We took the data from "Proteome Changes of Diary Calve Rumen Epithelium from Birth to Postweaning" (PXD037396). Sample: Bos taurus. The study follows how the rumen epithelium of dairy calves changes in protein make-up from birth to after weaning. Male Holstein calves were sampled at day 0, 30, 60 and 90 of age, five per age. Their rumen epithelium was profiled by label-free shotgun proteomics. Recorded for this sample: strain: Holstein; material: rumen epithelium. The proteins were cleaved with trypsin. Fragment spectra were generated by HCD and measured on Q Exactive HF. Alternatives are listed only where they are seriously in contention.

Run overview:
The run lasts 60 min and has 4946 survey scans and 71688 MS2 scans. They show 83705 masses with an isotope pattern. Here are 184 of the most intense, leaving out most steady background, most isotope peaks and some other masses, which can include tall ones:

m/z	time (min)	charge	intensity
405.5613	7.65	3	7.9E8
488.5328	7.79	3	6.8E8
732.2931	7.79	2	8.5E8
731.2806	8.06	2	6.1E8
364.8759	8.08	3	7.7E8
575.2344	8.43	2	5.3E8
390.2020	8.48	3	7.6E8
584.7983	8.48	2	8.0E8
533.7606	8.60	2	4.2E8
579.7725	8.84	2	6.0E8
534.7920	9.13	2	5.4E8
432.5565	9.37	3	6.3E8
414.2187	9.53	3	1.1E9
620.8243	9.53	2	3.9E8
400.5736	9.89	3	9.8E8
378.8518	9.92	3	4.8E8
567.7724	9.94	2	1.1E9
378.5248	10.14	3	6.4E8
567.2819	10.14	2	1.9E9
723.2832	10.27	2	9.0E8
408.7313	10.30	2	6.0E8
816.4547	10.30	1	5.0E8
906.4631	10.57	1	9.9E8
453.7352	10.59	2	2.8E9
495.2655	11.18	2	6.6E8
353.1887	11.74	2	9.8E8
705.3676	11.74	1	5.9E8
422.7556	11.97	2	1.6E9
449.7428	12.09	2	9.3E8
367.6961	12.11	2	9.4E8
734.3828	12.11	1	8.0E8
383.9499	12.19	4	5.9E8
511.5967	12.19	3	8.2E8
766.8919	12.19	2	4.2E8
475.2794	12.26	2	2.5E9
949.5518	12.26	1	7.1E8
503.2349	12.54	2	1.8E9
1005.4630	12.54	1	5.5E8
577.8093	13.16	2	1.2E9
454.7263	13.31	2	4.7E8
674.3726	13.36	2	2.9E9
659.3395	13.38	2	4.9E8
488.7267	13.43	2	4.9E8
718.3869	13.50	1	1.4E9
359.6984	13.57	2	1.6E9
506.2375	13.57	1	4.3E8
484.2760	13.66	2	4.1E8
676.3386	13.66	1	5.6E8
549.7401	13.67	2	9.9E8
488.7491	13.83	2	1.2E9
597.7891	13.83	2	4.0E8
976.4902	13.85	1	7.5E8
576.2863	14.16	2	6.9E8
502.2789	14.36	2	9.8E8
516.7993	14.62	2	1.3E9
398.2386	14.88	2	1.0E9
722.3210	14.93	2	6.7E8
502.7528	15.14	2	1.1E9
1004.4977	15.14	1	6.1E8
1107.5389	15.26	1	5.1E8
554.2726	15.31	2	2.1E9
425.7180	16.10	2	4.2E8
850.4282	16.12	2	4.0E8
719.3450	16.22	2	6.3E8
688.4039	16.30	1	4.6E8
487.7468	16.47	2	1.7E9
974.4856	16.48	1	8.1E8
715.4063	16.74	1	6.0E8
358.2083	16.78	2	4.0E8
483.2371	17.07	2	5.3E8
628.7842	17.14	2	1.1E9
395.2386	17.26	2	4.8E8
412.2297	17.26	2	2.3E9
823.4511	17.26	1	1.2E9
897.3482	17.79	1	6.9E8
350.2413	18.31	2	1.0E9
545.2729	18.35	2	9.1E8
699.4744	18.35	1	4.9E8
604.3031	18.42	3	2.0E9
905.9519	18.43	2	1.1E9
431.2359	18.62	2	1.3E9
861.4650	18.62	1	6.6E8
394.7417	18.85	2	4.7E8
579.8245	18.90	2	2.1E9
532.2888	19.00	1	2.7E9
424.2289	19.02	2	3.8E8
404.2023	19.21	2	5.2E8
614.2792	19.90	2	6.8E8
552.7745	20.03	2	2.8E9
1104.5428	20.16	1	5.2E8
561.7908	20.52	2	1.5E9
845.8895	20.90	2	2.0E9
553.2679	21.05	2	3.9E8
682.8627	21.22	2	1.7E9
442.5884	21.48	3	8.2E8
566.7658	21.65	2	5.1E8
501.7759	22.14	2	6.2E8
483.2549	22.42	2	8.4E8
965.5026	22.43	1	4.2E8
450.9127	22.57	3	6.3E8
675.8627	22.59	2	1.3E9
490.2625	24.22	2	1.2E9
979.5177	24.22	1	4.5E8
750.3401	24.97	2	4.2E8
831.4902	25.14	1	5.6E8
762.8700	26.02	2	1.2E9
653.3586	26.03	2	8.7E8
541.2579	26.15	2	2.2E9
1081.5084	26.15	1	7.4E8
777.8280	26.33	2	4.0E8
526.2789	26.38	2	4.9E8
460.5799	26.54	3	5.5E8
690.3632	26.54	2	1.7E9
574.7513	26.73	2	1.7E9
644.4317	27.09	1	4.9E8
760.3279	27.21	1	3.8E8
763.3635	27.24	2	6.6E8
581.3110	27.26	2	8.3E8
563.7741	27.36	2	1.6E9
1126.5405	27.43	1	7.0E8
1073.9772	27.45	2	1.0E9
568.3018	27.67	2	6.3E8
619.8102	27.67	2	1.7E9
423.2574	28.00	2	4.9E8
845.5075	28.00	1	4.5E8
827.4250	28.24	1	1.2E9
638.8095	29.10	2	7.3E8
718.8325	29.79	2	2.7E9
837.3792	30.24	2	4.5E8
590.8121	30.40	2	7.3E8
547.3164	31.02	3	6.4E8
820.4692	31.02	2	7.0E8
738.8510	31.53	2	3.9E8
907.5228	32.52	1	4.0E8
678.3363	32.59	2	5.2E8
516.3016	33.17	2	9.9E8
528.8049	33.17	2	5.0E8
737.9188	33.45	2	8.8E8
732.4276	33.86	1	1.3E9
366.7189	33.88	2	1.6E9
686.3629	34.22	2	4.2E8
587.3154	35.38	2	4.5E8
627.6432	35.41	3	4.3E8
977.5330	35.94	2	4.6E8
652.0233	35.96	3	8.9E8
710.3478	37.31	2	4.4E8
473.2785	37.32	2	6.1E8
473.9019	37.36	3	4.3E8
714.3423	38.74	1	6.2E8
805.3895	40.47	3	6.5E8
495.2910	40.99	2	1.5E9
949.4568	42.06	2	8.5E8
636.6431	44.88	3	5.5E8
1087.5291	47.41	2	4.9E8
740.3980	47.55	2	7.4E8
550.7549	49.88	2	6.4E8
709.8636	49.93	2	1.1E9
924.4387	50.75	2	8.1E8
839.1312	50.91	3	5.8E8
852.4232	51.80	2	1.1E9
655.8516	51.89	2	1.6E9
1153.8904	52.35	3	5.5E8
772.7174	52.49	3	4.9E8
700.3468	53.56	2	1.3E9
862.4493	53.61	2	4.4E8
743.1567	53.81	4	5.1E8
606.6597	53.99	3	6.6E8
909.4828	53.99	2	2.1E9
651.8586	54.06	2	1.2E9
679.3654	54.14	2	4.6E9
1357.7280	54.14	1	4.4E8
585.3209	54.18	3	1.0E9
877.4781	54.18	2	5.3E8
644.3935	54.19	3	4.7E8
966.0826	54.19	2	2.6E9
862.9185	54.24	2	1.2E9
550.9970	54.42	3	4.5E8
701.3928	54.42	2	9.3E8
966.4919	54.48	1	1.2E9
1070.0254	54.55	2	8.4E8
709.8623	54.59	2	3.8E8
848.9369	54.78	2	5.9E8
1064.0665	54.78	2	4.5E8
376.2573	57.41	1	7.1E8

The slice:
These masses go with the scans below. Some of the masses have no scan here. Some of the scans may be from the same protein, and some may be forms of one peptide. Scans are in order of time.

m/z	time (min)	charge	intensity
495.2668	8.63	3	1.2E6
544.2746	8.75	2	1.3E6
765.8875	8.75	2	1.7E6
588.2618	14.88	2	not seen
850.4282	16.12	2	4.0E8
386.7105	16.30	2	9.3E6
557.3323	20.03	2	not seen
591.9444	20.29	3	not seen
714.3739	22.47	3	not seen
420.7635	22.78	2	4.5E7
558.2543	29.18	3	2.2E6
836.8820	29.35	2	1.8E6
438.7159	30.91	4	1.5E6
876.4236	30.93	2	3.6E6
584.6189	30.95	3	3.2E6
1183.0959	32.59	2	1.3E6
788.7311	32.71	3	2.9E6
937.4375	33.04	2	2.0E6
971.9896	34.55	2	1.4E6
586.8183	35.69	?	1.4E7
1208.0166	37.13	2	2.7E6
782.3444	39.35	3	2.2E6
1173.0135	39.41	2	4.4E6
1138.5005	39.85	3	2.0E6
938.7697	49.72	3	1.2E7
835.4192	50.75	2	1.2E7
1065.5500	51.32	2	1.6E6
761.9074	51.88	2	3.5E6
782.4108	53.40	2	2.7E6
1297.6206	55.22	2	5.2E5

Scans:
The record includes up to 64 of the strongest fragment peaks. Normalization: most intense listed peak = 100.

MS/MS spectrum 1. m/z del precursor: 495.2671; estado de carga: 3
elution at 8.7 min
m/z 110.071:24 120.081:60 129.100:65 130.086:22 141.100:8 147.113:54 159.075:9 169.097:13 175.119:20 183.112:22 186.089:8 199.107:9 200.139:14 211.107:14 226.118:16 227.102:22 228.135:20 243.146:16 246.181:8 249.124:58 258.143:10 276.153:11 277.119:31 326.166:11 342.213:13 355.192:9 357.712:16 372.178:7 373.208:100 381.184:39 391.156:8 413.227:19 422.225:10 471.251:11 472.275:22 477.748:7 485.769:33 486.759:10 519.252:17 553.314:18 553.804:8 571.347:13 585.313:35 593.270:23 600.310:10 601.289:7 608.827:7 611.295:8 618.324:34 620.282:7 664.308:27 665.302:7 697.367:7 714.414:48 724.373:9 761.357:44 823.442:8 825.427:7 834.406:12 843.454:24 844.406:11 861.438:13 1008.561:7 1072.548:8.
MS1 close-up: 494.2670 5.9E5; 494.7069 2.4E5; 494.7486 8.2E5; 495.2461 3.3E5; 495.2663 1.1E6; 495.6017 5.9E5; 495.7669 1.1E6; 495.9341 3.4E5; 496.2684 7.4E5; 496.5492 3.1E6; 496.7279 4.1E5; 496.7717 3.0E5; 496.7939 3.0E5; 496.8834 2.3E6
Peptide call: KDAPPM(ox)EKPEVVK [high]
Source protein: Small ribosomal subunit protein uS19 (RPS15, Q56K10)
Annotated peaks:
mz,ion
130.086,y1-NH3
147.113,y1
226.118,b2-H2O
227.102,b2-NH3
246.181,y2
553.314,y10-CH4SO 2+
571.347,y5
585.313,y10 2+
611.295,b11-NH3 2+

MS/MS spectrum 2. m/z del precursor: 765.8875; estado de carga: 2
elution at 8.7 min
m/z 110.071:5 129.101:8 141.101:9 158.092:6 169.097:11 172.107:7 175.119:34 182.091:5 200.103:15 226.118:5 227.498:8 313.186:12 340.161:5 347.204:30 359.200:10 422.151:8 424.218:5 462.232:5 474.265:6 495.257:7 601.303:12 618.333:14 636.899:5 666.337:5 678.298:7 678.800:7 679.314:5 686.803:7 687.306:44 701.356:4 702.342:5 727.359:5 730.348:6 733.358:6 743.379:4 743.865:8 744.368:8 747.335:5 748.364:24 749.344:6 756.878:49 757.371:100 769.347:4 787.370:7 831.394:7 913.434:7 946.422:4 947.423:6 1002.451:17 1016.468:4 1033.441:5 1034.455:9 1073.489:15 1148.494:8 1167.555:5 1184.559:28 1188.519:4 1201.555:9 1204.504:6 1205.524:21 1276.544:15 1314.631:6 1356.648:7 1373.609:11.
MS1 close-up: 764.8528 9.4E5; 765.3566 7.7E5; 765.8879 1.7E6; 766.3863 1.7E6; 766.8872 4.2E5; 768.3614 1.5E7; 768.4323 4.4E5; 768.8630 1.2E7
Peptide call: QALQASQADRDTAR [very high]
Source protein: Cingulin (CGN, F1MYN2)
Annotated peaks:
mz,ion
158.092,y1-NH3
172.107,a2
175.119,y1
182.091,b2-H2O
200.103,b2
313.186,b3
347.204,y3
424.218,b4-NH3
462.232,y4
495.257,b5-NH3
601.303,y5-NH3
618.333,y5
666.337,y12 2+
733.358,y6
756.878,prec-H2O 2+
757.371,prec-NH3 2+
787.370,y7-NH3
913.434,b9
1002.451,y9-NH3
1073.489,y10-NH3
1184.559,b11
1201.555,y11-NH3
1314.631,y12-NH3
1356.648,b13

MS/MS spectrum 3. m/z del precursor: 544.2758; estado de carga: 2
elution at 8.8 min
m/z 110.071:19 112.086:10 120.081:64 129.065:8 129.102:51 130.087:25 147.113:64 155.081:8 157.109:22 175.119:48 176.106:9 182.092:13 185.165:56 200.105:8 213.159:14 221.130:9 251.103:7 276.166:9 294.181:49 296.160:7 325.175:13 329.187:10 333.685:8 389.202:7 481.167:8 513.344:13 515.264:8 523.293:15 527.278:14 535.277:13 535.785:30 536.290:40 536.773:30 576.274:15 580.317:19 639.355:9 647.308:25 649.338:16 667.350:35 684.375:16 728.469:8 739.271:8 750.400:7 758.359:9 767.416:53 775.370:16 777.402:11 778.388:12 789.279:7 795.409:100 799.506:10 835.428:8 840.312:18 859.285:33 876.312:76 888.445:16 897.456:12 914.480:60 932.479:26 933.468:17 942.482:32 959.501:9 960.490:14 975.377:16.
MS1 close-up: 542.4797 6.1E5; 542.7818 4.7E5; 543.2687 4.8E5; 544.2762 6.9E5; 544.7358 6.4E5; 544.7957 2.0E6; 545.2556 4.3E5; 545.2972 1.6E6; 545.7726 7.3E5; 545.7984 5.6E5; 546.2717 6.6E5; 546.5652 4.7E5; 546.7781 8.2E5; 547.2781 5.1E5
Peptide call: QALQASQADR [high]
Source protein: Cingulin (CGN, F1MYN2)
Annotated peaks:
mz,ion
112.086,Imm-R-NH3
157.109,y1-H2O
175.119,y1
182.092,b2-H2O
200.105,b2
296.160,b3-NH3
535.277,prec-H2O 2+
576.274,y5
647.308,y6
775.370,y7
888.445,y8
942.482,y9-NH3
959.501,y9

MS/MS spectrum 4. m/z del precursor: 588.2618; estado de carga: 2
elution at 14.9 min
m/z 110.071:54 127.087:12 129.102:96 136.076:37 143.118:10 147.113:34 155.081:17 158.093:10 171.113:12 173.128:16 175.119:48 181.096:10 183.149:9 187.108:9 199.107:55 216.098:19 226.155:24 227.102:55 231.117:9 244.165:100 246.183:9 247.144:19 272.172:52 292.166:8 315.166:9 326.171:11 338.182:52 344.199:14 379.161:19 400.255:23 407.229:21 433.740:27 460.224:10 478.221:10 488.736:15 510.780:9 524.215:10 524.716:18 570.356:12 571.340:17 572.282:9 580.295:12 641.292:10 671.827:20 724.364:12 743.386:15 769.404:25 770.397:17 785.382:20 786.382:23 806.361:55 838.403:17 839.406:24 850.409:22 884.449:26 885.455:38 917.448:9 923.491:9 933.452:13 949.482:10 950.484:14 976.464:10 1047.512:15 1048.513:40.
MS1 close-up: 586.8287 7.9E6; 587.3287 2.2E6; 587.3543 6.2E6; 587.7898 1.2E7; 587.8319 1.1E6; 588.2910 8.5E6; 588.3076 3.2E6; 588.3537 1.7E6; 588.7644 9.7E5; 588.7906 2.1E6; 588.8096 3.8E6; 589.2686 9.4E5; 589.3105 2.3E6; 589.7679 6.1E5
Peptide call: no peptide assigned

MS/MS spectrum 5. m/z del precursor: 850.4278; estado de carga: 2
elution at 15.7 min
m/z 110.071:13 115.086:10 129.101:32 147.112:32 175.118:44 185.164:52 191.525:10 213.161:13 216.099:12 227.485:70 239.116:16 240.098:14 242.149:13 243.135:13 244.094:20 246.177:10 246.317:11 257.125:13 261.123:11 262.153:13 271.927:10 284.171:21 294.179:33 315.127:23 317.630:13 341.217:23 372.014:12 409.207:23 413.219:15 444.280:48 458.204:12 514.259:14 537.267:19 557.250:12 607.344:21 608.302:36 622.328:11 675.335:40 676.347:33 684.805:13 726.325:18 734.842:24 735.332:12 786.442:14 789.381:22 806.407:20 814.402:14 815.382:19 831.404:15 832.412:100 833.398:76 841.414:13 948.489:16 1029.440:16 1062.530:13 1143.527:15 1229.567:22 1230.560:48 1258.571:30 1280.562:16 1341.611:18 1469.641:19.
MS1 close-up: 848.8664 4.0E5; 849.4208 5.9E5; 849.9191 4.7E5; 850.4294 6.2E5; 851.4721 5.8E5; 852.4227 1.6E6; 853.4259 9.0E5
Peptide call: VIQQSLEQEETEHK selected as M+2 [high]
Source protein: Rho-associated protein kinase 2 (ROCK2, Q28021)
Annotated peaks:
mz,ion
110.071,Imm-H
129.101,y1-H2O
147.112,y1
185.164,a2
213.161,b2
284.171,y2
341.217,b3
413.219,y3
514.259,y4
1029.440,y8
1229.567,y10
1230.560,y10 13C

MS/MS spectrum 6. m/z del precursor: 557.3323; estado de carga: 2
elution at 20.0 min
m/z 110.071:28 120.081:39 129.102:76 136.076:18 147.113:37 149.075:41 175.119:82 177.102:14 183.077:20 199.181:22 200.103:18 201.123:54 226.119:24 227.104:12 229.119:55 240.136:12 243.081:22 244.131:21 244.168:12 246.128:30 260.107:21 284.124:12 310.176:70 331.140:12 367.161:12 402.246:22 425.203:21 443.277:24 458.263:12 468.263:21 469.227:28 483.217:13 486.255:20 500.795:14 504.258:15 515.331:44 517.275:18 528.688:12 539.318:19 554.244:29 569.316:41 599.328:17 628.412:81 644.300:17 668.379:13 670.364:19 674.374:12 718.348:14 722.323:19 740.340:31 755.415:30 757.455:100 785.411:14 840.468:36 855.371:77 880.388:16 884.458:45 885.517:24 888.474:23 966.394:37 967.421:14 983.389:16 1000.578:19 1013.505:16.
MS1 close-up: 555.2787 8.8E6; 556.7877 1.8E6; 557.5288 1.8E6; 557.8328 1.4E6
Peptide call: LDKELLVQR [very high]
Source protein: Cingulin (CGN, F1MYN2)
Annotated peaks:
mz,ion
175.119,y1
201.123,a2
229.119,b2
402.246,y3
443.277,y7 2+
458.263,a4
469.227,b4-NH3
486.255,b4
500.795,y8 2+
515.331,y4
628.412,y5
757.455,y6
1000.578,y8

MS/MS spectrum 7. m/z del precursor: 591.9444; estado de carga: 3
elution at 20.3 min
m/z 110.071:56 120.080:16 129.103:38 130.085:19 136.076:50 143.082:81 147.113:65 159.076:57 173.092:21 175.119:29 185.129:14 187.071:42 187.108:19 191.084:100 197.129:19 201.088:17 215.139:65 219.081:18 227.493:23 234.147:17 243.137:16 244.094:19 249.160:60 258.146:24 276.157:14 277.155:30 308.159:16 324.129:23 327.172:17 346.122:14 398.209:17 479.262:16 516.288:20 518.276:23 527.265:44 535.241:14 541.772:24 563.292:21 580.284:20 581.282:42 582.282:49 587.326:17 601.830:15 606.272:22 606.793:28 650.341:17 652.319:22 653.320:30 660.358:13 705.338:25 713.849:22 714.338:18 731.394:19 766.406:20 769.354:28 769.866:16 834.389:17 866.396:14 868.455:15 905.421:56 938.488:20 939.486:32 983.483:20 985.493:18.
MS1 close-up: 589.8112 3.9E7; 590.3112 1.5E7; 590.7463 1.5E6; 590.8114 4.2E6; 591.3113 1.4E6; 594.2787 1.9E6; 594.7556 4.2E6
Peptide call: SMQDVTQDHAALEAEK selected as M+1 [very high]
Source protein: Cingulin (CGN, F1MYN2)
Annotated peaks:
mz,ion
110.071,Imm-H
129.103,y1-H2O
130.085,y1-NH3
147.113,y1
191.084,a2
219.081,b2
258.146,y2-H2O
276.157,y2
324.129,int DHA
606.793,y11 2+
660.358,y6
705.338,y13-NH3 2+
713.849,y13 2+
731.394,y7
834.389,y15-H2O 2+
868.455,y8
983.483,y9

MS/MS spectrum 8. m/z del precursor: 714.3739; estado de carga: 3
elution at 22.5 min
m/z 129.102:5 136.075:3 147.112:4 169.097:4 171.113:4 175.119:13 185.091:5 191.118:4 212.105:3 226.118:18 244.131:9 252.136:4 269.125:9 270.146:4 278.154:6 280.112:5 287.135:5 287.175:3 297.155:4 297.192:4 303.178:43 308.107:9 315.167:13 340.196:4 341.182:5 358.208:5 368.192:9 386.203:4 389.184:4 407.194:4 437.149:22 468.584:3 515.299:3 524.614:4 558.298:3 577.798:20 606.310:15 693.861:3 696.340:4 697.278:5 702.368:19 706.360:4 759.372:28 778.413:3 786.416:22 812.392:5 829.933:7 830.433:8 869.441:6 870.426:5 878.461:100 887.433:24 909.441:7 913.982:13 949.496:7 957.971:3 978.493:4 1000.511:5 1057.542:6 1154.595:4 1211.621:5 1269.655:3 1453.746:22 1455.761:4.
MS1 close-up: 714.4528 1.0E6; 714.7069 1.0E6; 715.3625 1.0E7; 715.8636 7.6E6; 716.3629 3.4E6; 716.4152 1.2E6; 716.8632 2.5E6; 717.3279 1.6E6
Peptide call: GSVAAPSPAPGPALRPAPEDQR [high]
Source protein: Paralemmin-1 (PALM, F1N3Q4)
Annotated peaks:
mz,ion
169.097,int AP
171.113,int VA
175.119,y1
185.091,int PS
226.118,b3-H2O
244.131,b3
252.136,int PGP
297.155,b4-H2O
303.178,y2
315.167,b4
358.208,a5
368.192,b5-H2O
386.203,b5
693.861,y13-NH3 2+
702.368,y13 2+
786.416,y15 2+
812.392,y7
829.933,y16 2+
830.433,y16 2+ 13C
878.461,y17 2+
913.982,y18 2+
949.496,y19 2+
Likely interfering peptide: AFGPGLQGGSAGSPAR [z=2] - y6 558.298, y9 759.372, y10 887.433, y11 1000.511, y12 1057.542, y13 1154.595, y14 1211.621

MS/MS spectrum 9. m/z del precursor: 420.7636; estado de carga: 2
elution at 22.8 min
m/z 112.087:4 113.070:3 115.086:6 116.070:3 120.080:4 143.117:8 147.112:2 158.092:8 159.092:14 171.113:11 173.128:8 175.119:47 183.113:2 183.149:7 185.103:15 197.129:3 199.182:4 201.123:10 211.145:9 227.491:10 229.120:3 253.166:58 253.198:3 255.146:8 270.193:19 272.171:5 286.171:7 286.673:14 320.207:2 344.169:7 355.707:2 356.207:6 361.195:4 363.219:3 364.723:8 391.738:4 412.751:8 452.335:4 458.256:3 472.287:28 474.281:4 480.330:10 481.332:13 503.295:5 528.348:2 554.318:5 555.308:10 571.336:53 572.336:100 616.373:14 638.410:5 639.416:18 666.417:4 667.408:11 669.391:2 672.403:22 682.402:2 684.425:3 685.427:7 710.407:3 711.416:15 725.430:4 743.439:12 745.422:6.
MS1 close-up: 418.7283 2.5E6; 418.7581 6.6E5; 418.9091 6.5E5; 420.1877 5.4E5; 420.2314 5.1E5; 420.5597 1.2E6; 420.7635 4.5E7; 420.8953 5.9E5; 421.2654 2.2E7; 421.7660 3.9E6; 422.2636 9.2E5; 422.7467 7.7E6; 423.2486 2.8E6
Peptide call: RLKNGPR [high]
Source protein: Transmembrane protein 207 (TMEM207, E1B7Y0)
Annotated peaks:
mz,ion
112.087,Imm-R-NH3
158.092,y1-NH3
175.119,y1
253.166,b2-NH3
255.146,y2-NH3
270.193,b2
272.171,y2
286.171,y5 2+
554.318,y5-NH3
571.336,y5
638.410,a6
666.417,b6
684.425,y6

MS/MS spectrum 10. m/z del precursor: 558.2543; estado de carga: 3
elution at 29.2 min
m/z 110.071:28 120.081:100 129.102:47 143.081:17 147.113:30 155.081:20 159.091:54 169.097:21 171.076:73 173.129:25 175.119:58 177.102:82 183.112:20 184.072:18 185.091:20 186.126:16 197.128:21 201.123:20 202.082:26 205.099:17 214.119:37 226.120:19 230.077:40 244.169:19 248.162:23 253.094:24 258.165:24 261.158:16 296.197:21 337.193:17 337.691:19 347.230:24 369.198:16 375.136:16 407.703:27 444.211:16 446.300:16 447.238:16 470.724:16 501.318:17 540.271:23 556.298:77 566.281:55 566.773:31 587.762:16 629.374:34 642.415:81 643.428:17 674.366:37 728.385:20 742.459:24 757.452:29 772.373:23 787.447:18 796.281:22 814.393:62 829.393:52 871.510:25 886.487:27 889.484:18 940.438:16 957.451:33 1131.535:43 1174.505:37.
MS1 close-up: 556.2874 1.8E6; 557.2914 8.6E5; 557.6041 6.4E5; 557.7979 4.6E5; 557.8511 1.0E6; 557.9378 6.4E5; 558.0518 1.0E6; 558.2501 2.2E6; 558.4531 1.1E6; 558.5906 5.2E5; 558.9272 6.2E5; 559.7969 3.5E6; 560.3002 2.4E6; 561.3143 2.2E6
Peptide call: VNWVGC(cam)QGSEPHFR [high]
Source protein: Sulfhydryl oxidase (QSOX1, F1MM32)
Annotated peaks:
mz,ion
110.071,Imm-H
120.081,Imm-F
159.091,Imm-W
175.119,y1
186.126,a2
214.119,b2
587.762,y10 2+
772.373,y6
829.393,y7
957.451,y8
1174.505,y10

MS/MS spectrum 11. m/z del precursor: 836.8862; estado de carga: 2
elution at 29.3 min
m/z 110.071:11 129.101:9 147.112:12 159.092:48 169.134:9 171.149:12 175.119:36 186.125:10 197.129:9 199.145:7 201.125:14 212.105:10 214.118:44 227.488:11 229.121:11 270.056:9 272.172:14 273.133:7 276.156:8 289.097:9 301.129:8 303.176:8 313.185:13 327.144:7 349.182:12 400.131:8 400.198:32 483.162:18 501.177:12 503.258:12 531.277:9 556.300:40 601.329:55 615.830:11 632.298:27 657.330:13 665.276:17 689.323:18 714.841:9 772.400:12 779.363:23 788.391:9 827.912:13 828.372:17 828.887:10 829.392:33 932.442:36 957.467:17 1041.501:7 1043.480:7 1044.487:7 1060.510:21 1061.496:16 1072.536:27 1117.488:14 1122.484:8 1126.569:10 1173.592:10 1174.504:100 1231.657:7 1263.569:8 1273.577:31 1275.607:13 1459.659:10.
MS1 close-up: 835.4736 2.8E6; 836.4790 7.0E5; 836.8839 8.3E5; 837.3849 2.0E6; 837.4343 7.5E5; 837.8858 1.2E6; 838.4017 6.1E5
Same neutral mass as scan 10, in a different charge state and at about the same time. Shared peaks include that scan's b2, y1, y7, y8 and y10.
Peptide call: VNWVGC(cam)QGSEPHFR [very high]
Source protein: Sulfhydryl oxidase (QSOX1, F1MM32)
Annotated peaks:
mz,ion
110.071,Imm-H
159.092,Imm-W
175.119,y1
186.125,a2
214.118,b2
273.133,int NW-CO
289.097,int C(cam)Q
301.129,int NW
400.198,b3
556.300,y4
828.372,prec-NH3 2+
829.392,y7
957.467,y8
1117.488,b10
1174.504,y10
1273.577,y11
1459.659,y12

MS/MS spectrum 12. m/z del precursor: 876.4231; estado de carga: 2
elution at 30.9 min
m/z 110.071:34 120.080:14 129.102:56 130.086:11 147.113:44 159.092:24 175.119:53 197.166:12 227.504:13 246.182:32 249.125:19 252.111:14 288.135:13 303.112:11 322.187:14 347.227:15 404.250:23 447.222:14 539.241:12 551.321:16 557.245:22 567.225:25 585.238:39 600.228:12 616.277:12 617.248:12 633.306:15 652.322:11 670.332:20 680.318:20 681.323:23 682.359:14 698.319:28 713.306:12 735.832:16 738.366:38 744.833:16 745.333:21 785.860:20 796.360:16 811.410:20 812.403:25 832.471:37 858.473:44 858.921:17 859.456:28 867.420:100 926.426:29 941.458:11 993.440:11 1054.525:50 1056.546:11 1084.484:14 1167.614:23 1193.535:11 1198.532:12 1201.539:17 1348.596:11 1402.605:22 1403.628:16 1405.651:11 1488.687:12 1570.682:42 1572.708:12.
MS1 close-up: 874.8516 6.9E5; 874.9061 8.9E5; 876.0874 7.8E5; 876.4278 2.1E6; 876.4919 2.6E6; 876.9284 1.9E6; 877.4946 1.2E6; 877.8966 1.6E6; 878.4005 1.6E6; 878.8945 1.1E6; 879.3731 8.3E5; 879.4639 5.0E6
Peptide call: EFGGGHIKDEMFGTVK [very high]
Source protein: Twinfilin-1 (TWF1, Q56JV6)
Annotated peaks:
mz,ion
110.071,Imm-H
120.080,Imm-F
129.102,y1-H2O
130.086,y1-NH3
147.113,y1
246.182,y2
249.125,a2
252.111,int GGH
347.227,y3
404.250,y4
551.321,y5
557.245,a6
567.225,b6-H2O
585.238,b6
670.332,a7
680.318,b7-H2O
682.359,y6
698.319,b7
738.366,y14 2+
744.833,b14-H2O 2+
745.333,b14-NH3 2+
811.410,y7
867.420,prec-H2O 2+
926.426,y8
941.458,b9
1054.525,y9
1167.614,y10
1201.539,b11
1348.596,b12
1488.687,b14-H2O

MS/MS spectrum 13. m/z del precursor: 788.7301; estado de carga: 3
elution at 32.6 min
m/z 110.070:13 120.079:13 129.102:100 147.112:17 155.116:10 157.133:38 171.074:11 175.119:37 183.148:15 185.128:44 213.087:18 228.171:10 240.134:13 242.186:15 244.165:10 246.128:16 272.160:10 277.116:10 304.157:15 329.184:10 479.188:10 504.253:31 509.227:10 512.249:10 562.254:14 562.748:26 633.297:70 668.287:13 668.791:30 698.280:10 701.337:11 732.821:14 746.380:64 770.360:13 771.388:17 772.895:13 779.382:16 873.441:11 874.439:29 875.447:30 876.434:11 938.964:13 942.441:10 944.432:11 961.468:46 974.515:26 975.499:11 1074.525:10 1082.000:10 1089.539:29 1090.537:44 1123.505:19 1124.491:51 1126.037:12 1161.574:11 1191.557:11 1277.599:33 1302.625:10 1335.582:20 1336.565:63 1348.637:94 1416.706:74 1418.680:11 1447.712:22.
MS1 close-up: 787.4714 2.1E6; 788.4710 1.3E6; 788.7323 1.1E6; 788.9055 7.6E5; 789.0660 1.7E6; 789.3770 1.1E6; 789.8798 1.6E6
Peptide call: LASSEGFQKPSASLSQLESQNR [very high]
Source protein: Cingulin (CGN, F1MYN2)
Annotated peaks:
mz,ion
120.079,Imm-F
157.133,a2
175.119,y1
185.128,b2
244.165,a3
272.160,b3
329.184,int LSQ
504.253,y4
633.297,y5
746.380,y6
772.895,y14 2+
874.439,y7
938.964,y17 2+
944.432,y8-NH3
961.468,y8
1090.537,y20 2+
1126.037,y21 2+
1161.574,y10
1302.625,y12-NH3
1416.706,y13
Likely interfering peptide: KVAGMDVELTVEER [z=2] - b2 228.171, y7 875.447, y8 974.515, y9 1089.539, y11 1277.599, y12 1348.637, y13 1447.712

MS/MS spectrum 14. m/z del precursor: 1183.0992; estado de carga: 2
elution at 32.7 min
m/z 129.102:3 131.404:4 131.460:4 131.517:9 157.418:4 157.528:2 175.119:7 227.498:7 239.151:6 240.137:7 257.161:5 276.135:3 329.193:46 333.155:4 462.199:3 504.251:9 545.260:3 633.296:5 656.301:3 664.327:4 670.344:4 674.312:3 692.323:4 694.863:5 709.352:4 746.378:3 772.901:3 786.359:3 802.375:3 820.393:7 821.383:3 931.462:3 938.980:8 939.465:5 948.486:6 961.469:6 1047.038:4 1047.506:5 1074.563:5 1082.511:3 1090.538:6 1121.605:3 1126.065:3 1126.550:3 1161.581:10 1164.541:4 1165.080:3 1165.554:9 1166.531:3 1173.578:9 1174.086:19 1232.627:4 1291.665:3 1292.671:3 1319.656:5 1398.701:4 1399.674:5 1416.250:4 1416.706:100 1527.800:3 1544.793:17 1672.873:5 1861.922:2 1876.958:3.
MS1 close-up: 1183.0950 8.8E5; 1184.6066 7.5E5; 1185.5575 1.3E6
Peptide call: LASSEGFQKPSASLSQLESQNR selected as M+1 [very high]
Source protein: Cingulin (CGN, F1MYN2)
Annotated peaks:
mz,ion
175.119,y1
257.161,int QK
276.135,int FQ
333.155,int GFQ
462.199,int EGFQ
504.251,y4
545.260,b6
633.296,y5
664.327,a7
674.312,b7-H2O
692.323,b7
746.378,y6
772.901,y14 2+
802.375,b8-H2O
820.393,b8
931.462,b9-NH3
938.980,y17 2+
948.486,b9
961.469,y8
1074.563,y9
1090.538,y20 2+
1126.065,y21 2+
1161.581,y10
1173.578,prec-H2O 2+
1174.086,prec-NH3 2+
1232.627,y11
1319.656,y12
1398.701,y13-H2O
1399.674,y13-NH3
1416.706,y13
1527.800,y14-NH3
1544.793,y14
1672.873,y15
1876.958,y17

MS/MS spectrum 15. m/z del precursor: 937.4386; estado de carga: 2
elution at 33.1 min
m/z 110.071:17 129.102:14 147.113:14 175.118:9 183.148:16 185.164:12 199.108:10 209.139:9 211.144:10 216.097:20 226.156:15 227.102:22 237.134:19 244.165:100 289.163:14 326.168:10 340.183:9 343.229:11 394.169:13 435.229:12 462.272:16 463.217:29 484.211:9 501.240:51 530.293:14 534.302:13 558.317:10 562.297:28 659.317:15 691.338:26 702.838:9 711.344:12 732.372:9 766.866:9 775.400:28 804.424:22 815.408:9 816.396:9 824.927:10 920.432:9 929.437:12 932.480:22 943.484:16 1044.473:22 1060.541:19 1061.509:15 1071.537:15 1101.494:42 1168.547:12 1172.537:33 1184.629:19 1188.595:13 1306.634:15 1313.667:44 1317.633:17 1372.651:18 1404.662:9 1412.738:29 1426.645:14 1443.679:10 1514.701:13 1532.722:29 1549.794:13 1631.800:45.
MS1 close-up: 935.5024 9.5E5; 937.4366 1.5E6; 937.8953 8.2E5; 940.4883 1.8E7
Peptide call: SQSQASLAGPSLMDPDNR [very high]
Source protein: Cingulin (CGN, F1MYN2)
Annotated peaks:
mz,ion
175.118,y1
216.097,b2
289.163,y2
484.211,b5-H2O
501.240,y4
1044.473,y9
1101.494,y10
1172.537,y11
1372.651,y13
1426.645,y14-NH3
1443.679,y14

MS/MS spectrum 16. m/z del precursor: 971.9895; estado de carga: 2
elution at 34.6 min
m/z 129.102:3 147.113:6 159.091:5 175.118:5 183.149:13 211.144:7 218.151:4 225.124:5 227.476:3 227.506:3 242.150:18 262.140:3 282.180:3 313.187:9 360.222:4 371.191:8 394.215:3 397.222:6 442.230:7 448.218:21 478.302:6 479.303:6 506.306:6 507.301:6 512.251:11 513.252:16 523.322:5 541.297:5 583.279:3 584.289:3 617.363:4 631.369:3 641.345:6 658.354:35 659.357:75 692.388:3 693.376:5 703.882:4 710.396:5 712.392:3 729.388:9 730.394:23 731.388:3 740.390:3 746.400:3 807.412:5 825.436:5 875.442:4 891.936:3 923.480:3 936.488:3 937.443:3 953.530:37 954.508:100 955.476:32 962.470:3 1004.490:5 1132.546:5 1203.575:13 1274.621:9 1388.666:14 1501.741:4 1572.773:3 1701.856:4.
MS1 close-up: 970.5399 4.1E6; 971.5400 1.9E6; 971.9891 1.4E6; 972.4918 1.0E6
Peptide call: LQEALNAAQEEEGSLAAAK [very high]
Source protein: Cingulin (CGN, F1MYN2)
Annotated peaks:
mz,ion
129.102,y1-H2O
147.113,y1
218.151,y2
225.124,b2-NH3
242.150,b2
360.222,y4
371.191,b3
442.230,b4
617.363,y7
729.388,y8-NH3
740.390,b7
746.400,y8
875.442,y9
1004.490,y10
1132.546,y11
1203.575,y12
1274.621,y13
1388.666,y14
1501.741,y15
1572.773,y16
1701.856,y17

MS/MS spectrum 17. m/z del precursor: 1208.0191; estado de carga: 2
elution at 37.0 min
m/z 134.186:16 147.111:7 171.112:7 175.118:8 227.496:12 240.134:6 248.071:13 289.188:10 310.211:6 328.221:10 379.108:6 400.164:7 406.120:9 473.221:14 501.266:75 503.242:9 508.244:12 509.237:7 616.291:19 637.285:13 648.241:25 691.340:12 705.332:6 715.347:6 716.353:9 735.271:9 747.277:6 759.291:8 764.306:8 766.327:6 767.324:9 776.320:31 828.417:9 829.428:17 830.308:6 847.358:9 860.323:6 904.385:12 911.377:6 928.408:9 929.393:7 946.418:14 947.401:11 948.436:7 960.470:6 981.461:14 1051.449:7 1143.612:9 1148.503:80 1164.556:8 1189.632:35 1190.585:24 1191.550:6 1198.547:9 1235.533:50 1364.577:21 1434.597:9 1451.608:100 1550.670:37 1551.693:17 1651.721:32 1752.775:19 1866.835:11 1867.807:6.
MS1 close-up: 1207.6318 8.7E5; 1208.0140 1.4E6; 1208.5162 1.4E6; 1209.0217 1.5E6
Peptide call: GISC(cam)MNTTVSESPFQC(cam)DPDAAK [very high]
Source protein: Inorganic pyrophosphatase (PPA1, P37980)
Annotated peaks:
mz,ion
147.111,y1
171.112,b2
240.134,b3-H2O
248.071,int SC(cam)
289.188,y3
379.108,int SC(cam)M
400.164,b4-H2O
406.120,int C(cam)MN
501.266,y5
616.291,y6
648.241,int PFQC(cam)D
747.277,b7-NH3
759.291,y7-NH3
764.306,b7
767.324,y14-NH3 2+
776.320,y7
904.385,y8
946.418,b9-H2O
947.401,b9-NH3
1051.449,b10
1148.503,y10
1235.533,y11
1364.577,b13
1434.597,y13-NH3
1451.608,y13
1550.670,y14
1651.721,y15
1752.775,y16
1866.835,y17

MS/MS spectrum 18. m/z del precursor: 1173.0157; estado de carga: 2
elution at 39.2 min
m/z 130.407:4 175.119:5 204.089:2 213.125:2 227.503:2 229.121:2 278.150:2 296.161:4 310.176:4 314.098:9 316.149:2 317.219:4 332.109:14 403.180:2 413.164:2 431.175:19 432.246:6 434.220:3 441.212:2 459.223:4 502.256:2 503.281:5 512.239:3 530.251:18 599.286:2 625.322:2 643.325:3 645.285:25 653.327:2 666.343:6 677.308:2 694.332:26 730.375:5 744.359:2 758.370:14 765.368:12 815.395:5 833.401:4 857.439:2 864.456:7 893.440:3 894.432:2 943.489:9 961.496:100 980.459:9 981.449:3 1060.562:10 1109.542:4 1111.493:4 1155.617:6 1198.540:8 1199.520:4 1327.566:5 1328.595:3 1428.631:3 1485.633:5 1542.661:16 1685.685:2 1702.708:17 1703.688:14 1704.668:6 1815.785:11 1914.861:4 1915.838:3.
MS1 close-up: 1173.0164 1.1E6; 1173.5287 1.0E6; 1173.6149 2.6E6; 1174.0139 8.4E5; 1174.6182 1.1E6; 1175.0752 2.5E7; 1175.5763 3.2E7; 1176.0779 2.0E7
Peptide call: DSEVVLC(cam)GGTESMSQAPYC(cam)VR [very high]
Source protein: 3-ketoacyl-CoA thiolase, mitochondrial (ACAA2, Q3T0R7)
Annotated peaks:
mz,ion
175.119,y1
314.098,b3-H2O
316.149,int SEV
332.109,b3
403.180,a4
413.164,b4-H2O
431.175,b4
434.220,y3
512.239,b5-H2O
530.251,b5
625.322,b6-H2O
643.325,b6
677.308,y5-NH3
694.332,y5
765.368,y6
893.440,y7
980.459,y8
1111.493,y9
1198.540,y10
1327.566,y11
1428.631,y12
1485.633,y13
1542.661,y14
1685.685,y15-NH3
1702.708,y15
1815.785,y16
1914.861,y17

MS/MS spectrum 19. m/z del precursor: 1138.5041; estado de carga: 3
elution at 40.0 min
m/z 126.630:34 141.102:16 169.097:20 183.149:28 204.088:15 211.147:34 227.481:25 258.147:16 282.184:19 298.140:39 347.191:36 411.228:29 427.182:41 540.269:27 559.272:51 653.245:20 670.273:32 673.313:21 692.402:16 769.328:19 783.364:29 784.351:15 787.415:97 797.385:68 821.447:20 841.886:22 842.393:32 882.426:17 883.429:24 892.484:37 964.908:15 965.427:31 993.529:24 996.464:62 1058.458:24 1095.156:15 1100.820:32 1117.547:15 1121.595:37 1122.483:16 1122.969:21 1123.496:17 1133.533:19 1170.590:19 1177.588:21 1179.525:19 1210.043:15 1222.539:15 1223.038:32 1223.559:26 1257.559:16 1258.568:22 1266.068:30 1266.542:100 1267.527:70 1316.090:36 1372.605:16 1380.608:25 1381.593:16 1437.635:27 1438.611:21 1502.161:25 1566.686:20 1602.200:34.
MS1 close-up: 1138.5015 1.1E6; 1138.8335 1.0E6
Peptide call: IPAEENEVSSLEADMDC(cam)QN(deam)QRPPENPDAEK [moderate]; alternatively IPAEENEVSSLEADMDC(cam)Q(deam)NQRPPENPDAEK [very low]; alternatively IPAEENEVSSLEADMDC(cam)QNQ(deam)RPPENPDAEK [very low]
The doubt is over which residue is modified.
Source protein: Heat shock protein 105 kDa (HSPH1, Q0IIM3)
Annotated peaks (best match):
mz,ion
183.149,a2
211.147,b2
258.147,y2-H2O
282.184,b3
347.191,y3
411.228,b4
540.269,b5
559.272,y5
670.273,int PAEENE
673.313,y6
783.364,b7
784.351,y7-H2O
842.393,y14 2+
882.426,b8
965.427,y16 2+
996.464,y9
1058.458,y18 2+
1100.820,y29 3+
1122.969,y19 2+
1179.525,y20 2+
1223.038,y21 2+
1257.559,y22-H2O 2+
1266.542,y22 2+
1316.090,y23 2+
1380.608,y24 2+
1437.635,y25 2+
1502.161,y26 2+
1566.686,y27 2+
1602.200,y28 2+

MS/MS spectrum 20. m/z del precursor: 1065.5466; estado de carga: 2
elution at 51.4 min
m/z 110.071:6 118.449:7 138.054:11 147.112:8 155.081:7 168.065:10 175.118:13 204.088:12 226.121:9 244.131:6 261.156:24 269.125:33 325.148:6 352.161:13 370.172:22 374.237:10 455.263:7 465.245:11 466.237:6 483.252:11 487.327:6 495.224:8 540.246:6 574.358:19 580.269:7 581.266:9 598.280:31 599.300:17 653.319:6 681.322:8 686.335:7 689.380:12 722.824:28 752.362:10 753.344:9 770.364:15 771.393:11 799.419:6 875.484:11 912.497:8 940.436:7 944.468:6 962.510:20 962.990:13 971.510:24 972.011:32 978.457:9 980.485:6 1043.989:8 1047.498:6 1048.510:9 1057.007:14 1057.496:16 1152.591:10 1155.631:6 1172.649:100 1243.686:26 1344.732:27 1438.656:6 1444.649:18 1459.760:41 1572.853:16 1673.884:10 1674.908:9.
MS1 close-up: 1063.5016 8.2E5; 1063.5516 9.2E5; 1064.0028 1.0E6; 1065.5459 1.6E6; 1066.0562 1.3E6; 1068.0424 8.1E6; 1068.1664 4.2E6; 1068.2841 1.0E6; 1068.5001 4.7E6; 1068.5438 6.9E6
Peptide call: TSPGNTIDTAPLSSVDSLINK [very high]
Source protein: Cingulin (CGN, F1MYN2)
Annotated peaks:
mz,ion
147.112,y1
155.081,int PG
244.131,y2-NH3
261.156,y2
269.125,int PGN
325.148,b4-H2O
370.172,int PGNT
374.237,y3
483.252,int PGNTI
487.327,y4
540.246,b6-H2O
574.358,y5
598.280,int PGNTID
599.300,int PLSSVD
653.319,b7-H2O
689.380,y6
875.484,y8
940.436,b10-H2O
962.510,y9
962.990,y19-NH3 2+
971.510,y19 2+
972.011,y19 2+ 13C
1155.631,y11-NH3
1172.649,y11
1243.686,y12
1344.732,y13
1459.760,y14
1572.853,y15
1673.884,y16

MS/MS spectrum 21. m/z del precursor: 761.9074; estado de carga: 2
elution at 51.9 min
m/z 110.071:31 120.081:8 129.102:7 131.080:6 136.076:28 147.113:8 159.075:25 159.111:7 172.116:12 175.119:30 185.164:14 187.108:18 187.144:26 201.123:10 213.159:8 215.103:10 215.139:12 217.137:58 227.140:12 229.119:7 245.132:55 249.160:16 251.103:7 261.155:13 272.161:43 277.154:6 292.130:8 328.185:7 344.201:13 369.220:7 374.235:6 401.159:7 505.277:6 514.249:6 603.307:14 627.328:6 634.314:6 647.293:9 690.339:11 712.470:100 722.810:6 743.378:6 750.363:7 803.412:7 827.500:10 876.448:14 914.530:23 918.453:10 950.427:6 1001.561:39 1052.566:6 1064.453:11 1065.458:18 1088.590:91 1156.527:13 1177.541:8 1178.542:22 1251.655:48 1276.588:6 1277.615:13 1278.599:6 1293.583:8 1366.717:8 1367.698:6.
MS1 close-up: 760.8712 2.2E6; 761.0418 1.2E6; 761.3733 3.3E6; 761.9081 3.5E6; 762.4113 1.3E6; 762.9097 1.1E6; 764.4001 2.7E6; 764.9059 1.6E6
Peptide call: SALYSSSDPLTLLR [very high]
Source protein: Sulfhydryl oxidase (QSOX1, F1MM32)
Annotated peaks:
mz,ion
131.080,a2
136.076,Imm-Y
159.075,b2
175.119,y1
187.144,int LT-CO
215.139,int LT
249.160,int LY-CO
251.103,int YS
272.161,b3
277.154,int LY
712.470,y6
827.500,y7
914.530,y8
1001.561,y9
1088.590,y10
1251.655,y11

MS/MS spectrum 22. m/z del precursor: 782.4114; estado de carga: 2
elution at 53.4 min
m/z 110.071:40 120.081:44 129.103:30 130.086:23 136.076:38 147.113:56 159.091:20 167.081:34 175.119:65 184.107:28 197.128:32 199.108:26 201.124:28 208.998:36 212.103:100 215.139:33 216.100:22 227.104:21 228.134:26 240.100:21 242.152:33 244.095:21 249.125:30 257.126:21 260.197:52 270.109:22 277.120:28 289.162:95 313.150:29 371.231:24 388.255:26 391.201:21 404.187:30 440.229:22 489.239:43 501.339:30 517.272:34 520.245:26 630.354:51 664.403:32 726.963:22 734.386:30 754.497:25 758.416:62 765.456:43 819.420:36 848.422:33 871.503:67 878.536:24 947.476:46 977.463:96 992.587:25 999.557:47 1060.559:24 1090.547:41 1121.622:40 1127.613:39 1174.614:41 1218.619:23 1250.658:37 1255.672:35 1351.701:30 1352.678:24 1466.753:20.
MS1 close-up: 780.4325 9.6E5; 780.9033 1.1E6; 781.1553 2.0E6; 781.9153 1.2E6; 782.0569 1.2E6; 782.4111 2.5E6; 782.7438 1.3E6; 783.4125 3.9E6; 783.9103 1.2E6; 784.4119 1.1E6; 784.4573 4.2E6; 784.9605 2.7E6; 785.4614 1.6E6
Peptide call: EFINLQSVLESER [high]
Source protein: Rho-associated protein kinase 2 (ROCK2, Q28021)
Annotated peaks:
mz,ion
120.081,Imm-F
175.119,y1
249.125,a2
277.120,b2
391.201,y3
520.245,y4
819.420,y7
947.476,y8
1060.559,y9
1174.614,y10

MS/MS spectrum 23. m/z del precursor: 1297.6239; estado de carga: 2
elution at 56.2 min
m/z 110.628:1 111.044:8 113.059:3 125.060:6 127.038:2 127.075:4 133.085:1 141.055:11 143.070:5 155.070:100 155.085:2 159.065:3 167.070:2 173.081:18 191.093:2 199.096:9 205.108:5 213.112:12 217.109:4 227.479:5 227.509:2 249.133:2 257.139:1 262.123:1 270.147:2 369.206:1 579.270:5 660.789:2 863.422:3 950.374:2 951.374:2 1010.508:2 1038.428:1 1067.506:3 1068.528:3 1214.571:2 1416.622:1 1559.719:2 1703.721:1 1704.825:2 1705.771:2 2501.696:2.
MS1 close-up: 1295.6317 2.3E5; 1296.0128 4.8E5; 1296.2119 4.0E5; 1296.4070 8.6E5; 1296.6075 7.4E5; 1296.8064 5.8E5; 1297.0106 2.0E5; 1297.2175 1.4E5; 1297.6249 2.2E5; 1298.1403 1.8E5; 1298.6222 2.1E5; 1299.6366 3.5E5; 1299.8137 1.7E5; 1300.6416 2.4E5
Peptide call: no peptide assigned

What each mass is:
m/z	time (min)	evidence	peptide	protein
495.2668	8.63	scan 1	KDAPPM(ox)EKPEVVK	RPS15
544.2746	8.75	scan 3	QALQASQADR	CGN
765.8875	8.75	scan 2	QALQASQADRDTAR	CGN
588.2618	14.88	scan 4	unknown	-
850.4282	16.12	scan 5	VIQQSLEQEETEHK selected as M+2	ROCK2
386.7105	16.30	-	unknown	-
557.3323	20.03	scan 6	LDKELLVQR	CGN
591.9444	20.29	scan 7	SMQDVTQDHAALEAEK selected as M+1	CGN
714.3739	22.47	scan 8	GSVAAPSPAPGPALRPAPEDQR	PALM
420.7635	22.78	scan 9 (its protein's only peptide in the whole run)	RLKNGPR	TMEM207 (rests on one peptide)
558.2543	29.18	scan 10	VNWVGC(cam)QGSEPHFR	QSOX1
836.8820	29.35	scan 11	VNWVGC(cam)QGSEPHFR	QSOX1
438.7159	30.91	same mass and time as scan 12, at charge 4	EFGGGHIKDEMFGTVK	TWF1
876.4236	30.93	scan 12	EFGGGHIKDEMFGTVK	TWF1
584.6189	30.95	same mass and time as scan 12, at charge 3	EFGGGHIKDEMFGTVK	TWF1
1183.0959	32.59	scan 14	LASSEGFQKPSASLSQLESQNR selected as M+1	CGN
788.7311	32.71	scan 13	LASSEGFQKPSASLSQLESQNR	CGN
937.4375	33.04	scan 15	SQSQASLAGPSLMDPDNR	CGN
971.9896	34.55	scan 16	LQEALNAAQEEEGSLAAAK	CGN
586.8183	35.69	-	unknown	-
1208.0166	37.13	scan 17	GISC(cam)MNTTVSESPFQC(cam)DPDAAK	PPA1
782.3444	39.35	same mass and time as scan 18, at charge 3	DSEVVLC(cam)GGTESMSQAPYC(cam)VR	ACAA2
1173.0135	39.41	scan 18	DSEVVLC(cam)GGTESMSQAPYC(cam)VR	ACAA2
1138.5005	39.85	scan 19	IPAEENEVSSLEADMDC(cam)QN(deam)QRPPENPDAEK (site uncertain)	HSPH1
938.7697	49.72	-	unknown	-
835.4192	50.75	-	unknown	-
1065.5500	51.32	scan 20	TSPGNTIDTAPLSSVDSLINK	CGN
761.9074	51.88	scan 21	SALYSSSDPLTLLR	QSOX1
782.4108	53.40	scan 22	EFINLQSVLESER	ROCK2
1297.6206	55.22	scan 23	unknown	-

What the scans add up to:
- Scans 2, 3, 6, 7, 13, 14, 15, 16 and 20: 8 peptides of Cingulin (CGN, F1MYN2). These scans cover residues 150-167, 179-199, 541-556, 783-801, 926-948 and 1040-1061 of its 1209 residues.
- Scans 5 and 22: 2 peptides of Rho-associated protein kinase 2 (ROCK2, Q28021). These scans cover residues 619-631 and 696-709 of its 1388 residues.
- Scans 10, 11 and 21: 2 peptides of Sulfhydryl oxidase (QSOX1, F1MM32). These scans cover residues 34-47 and 389-402 of its 750 residues.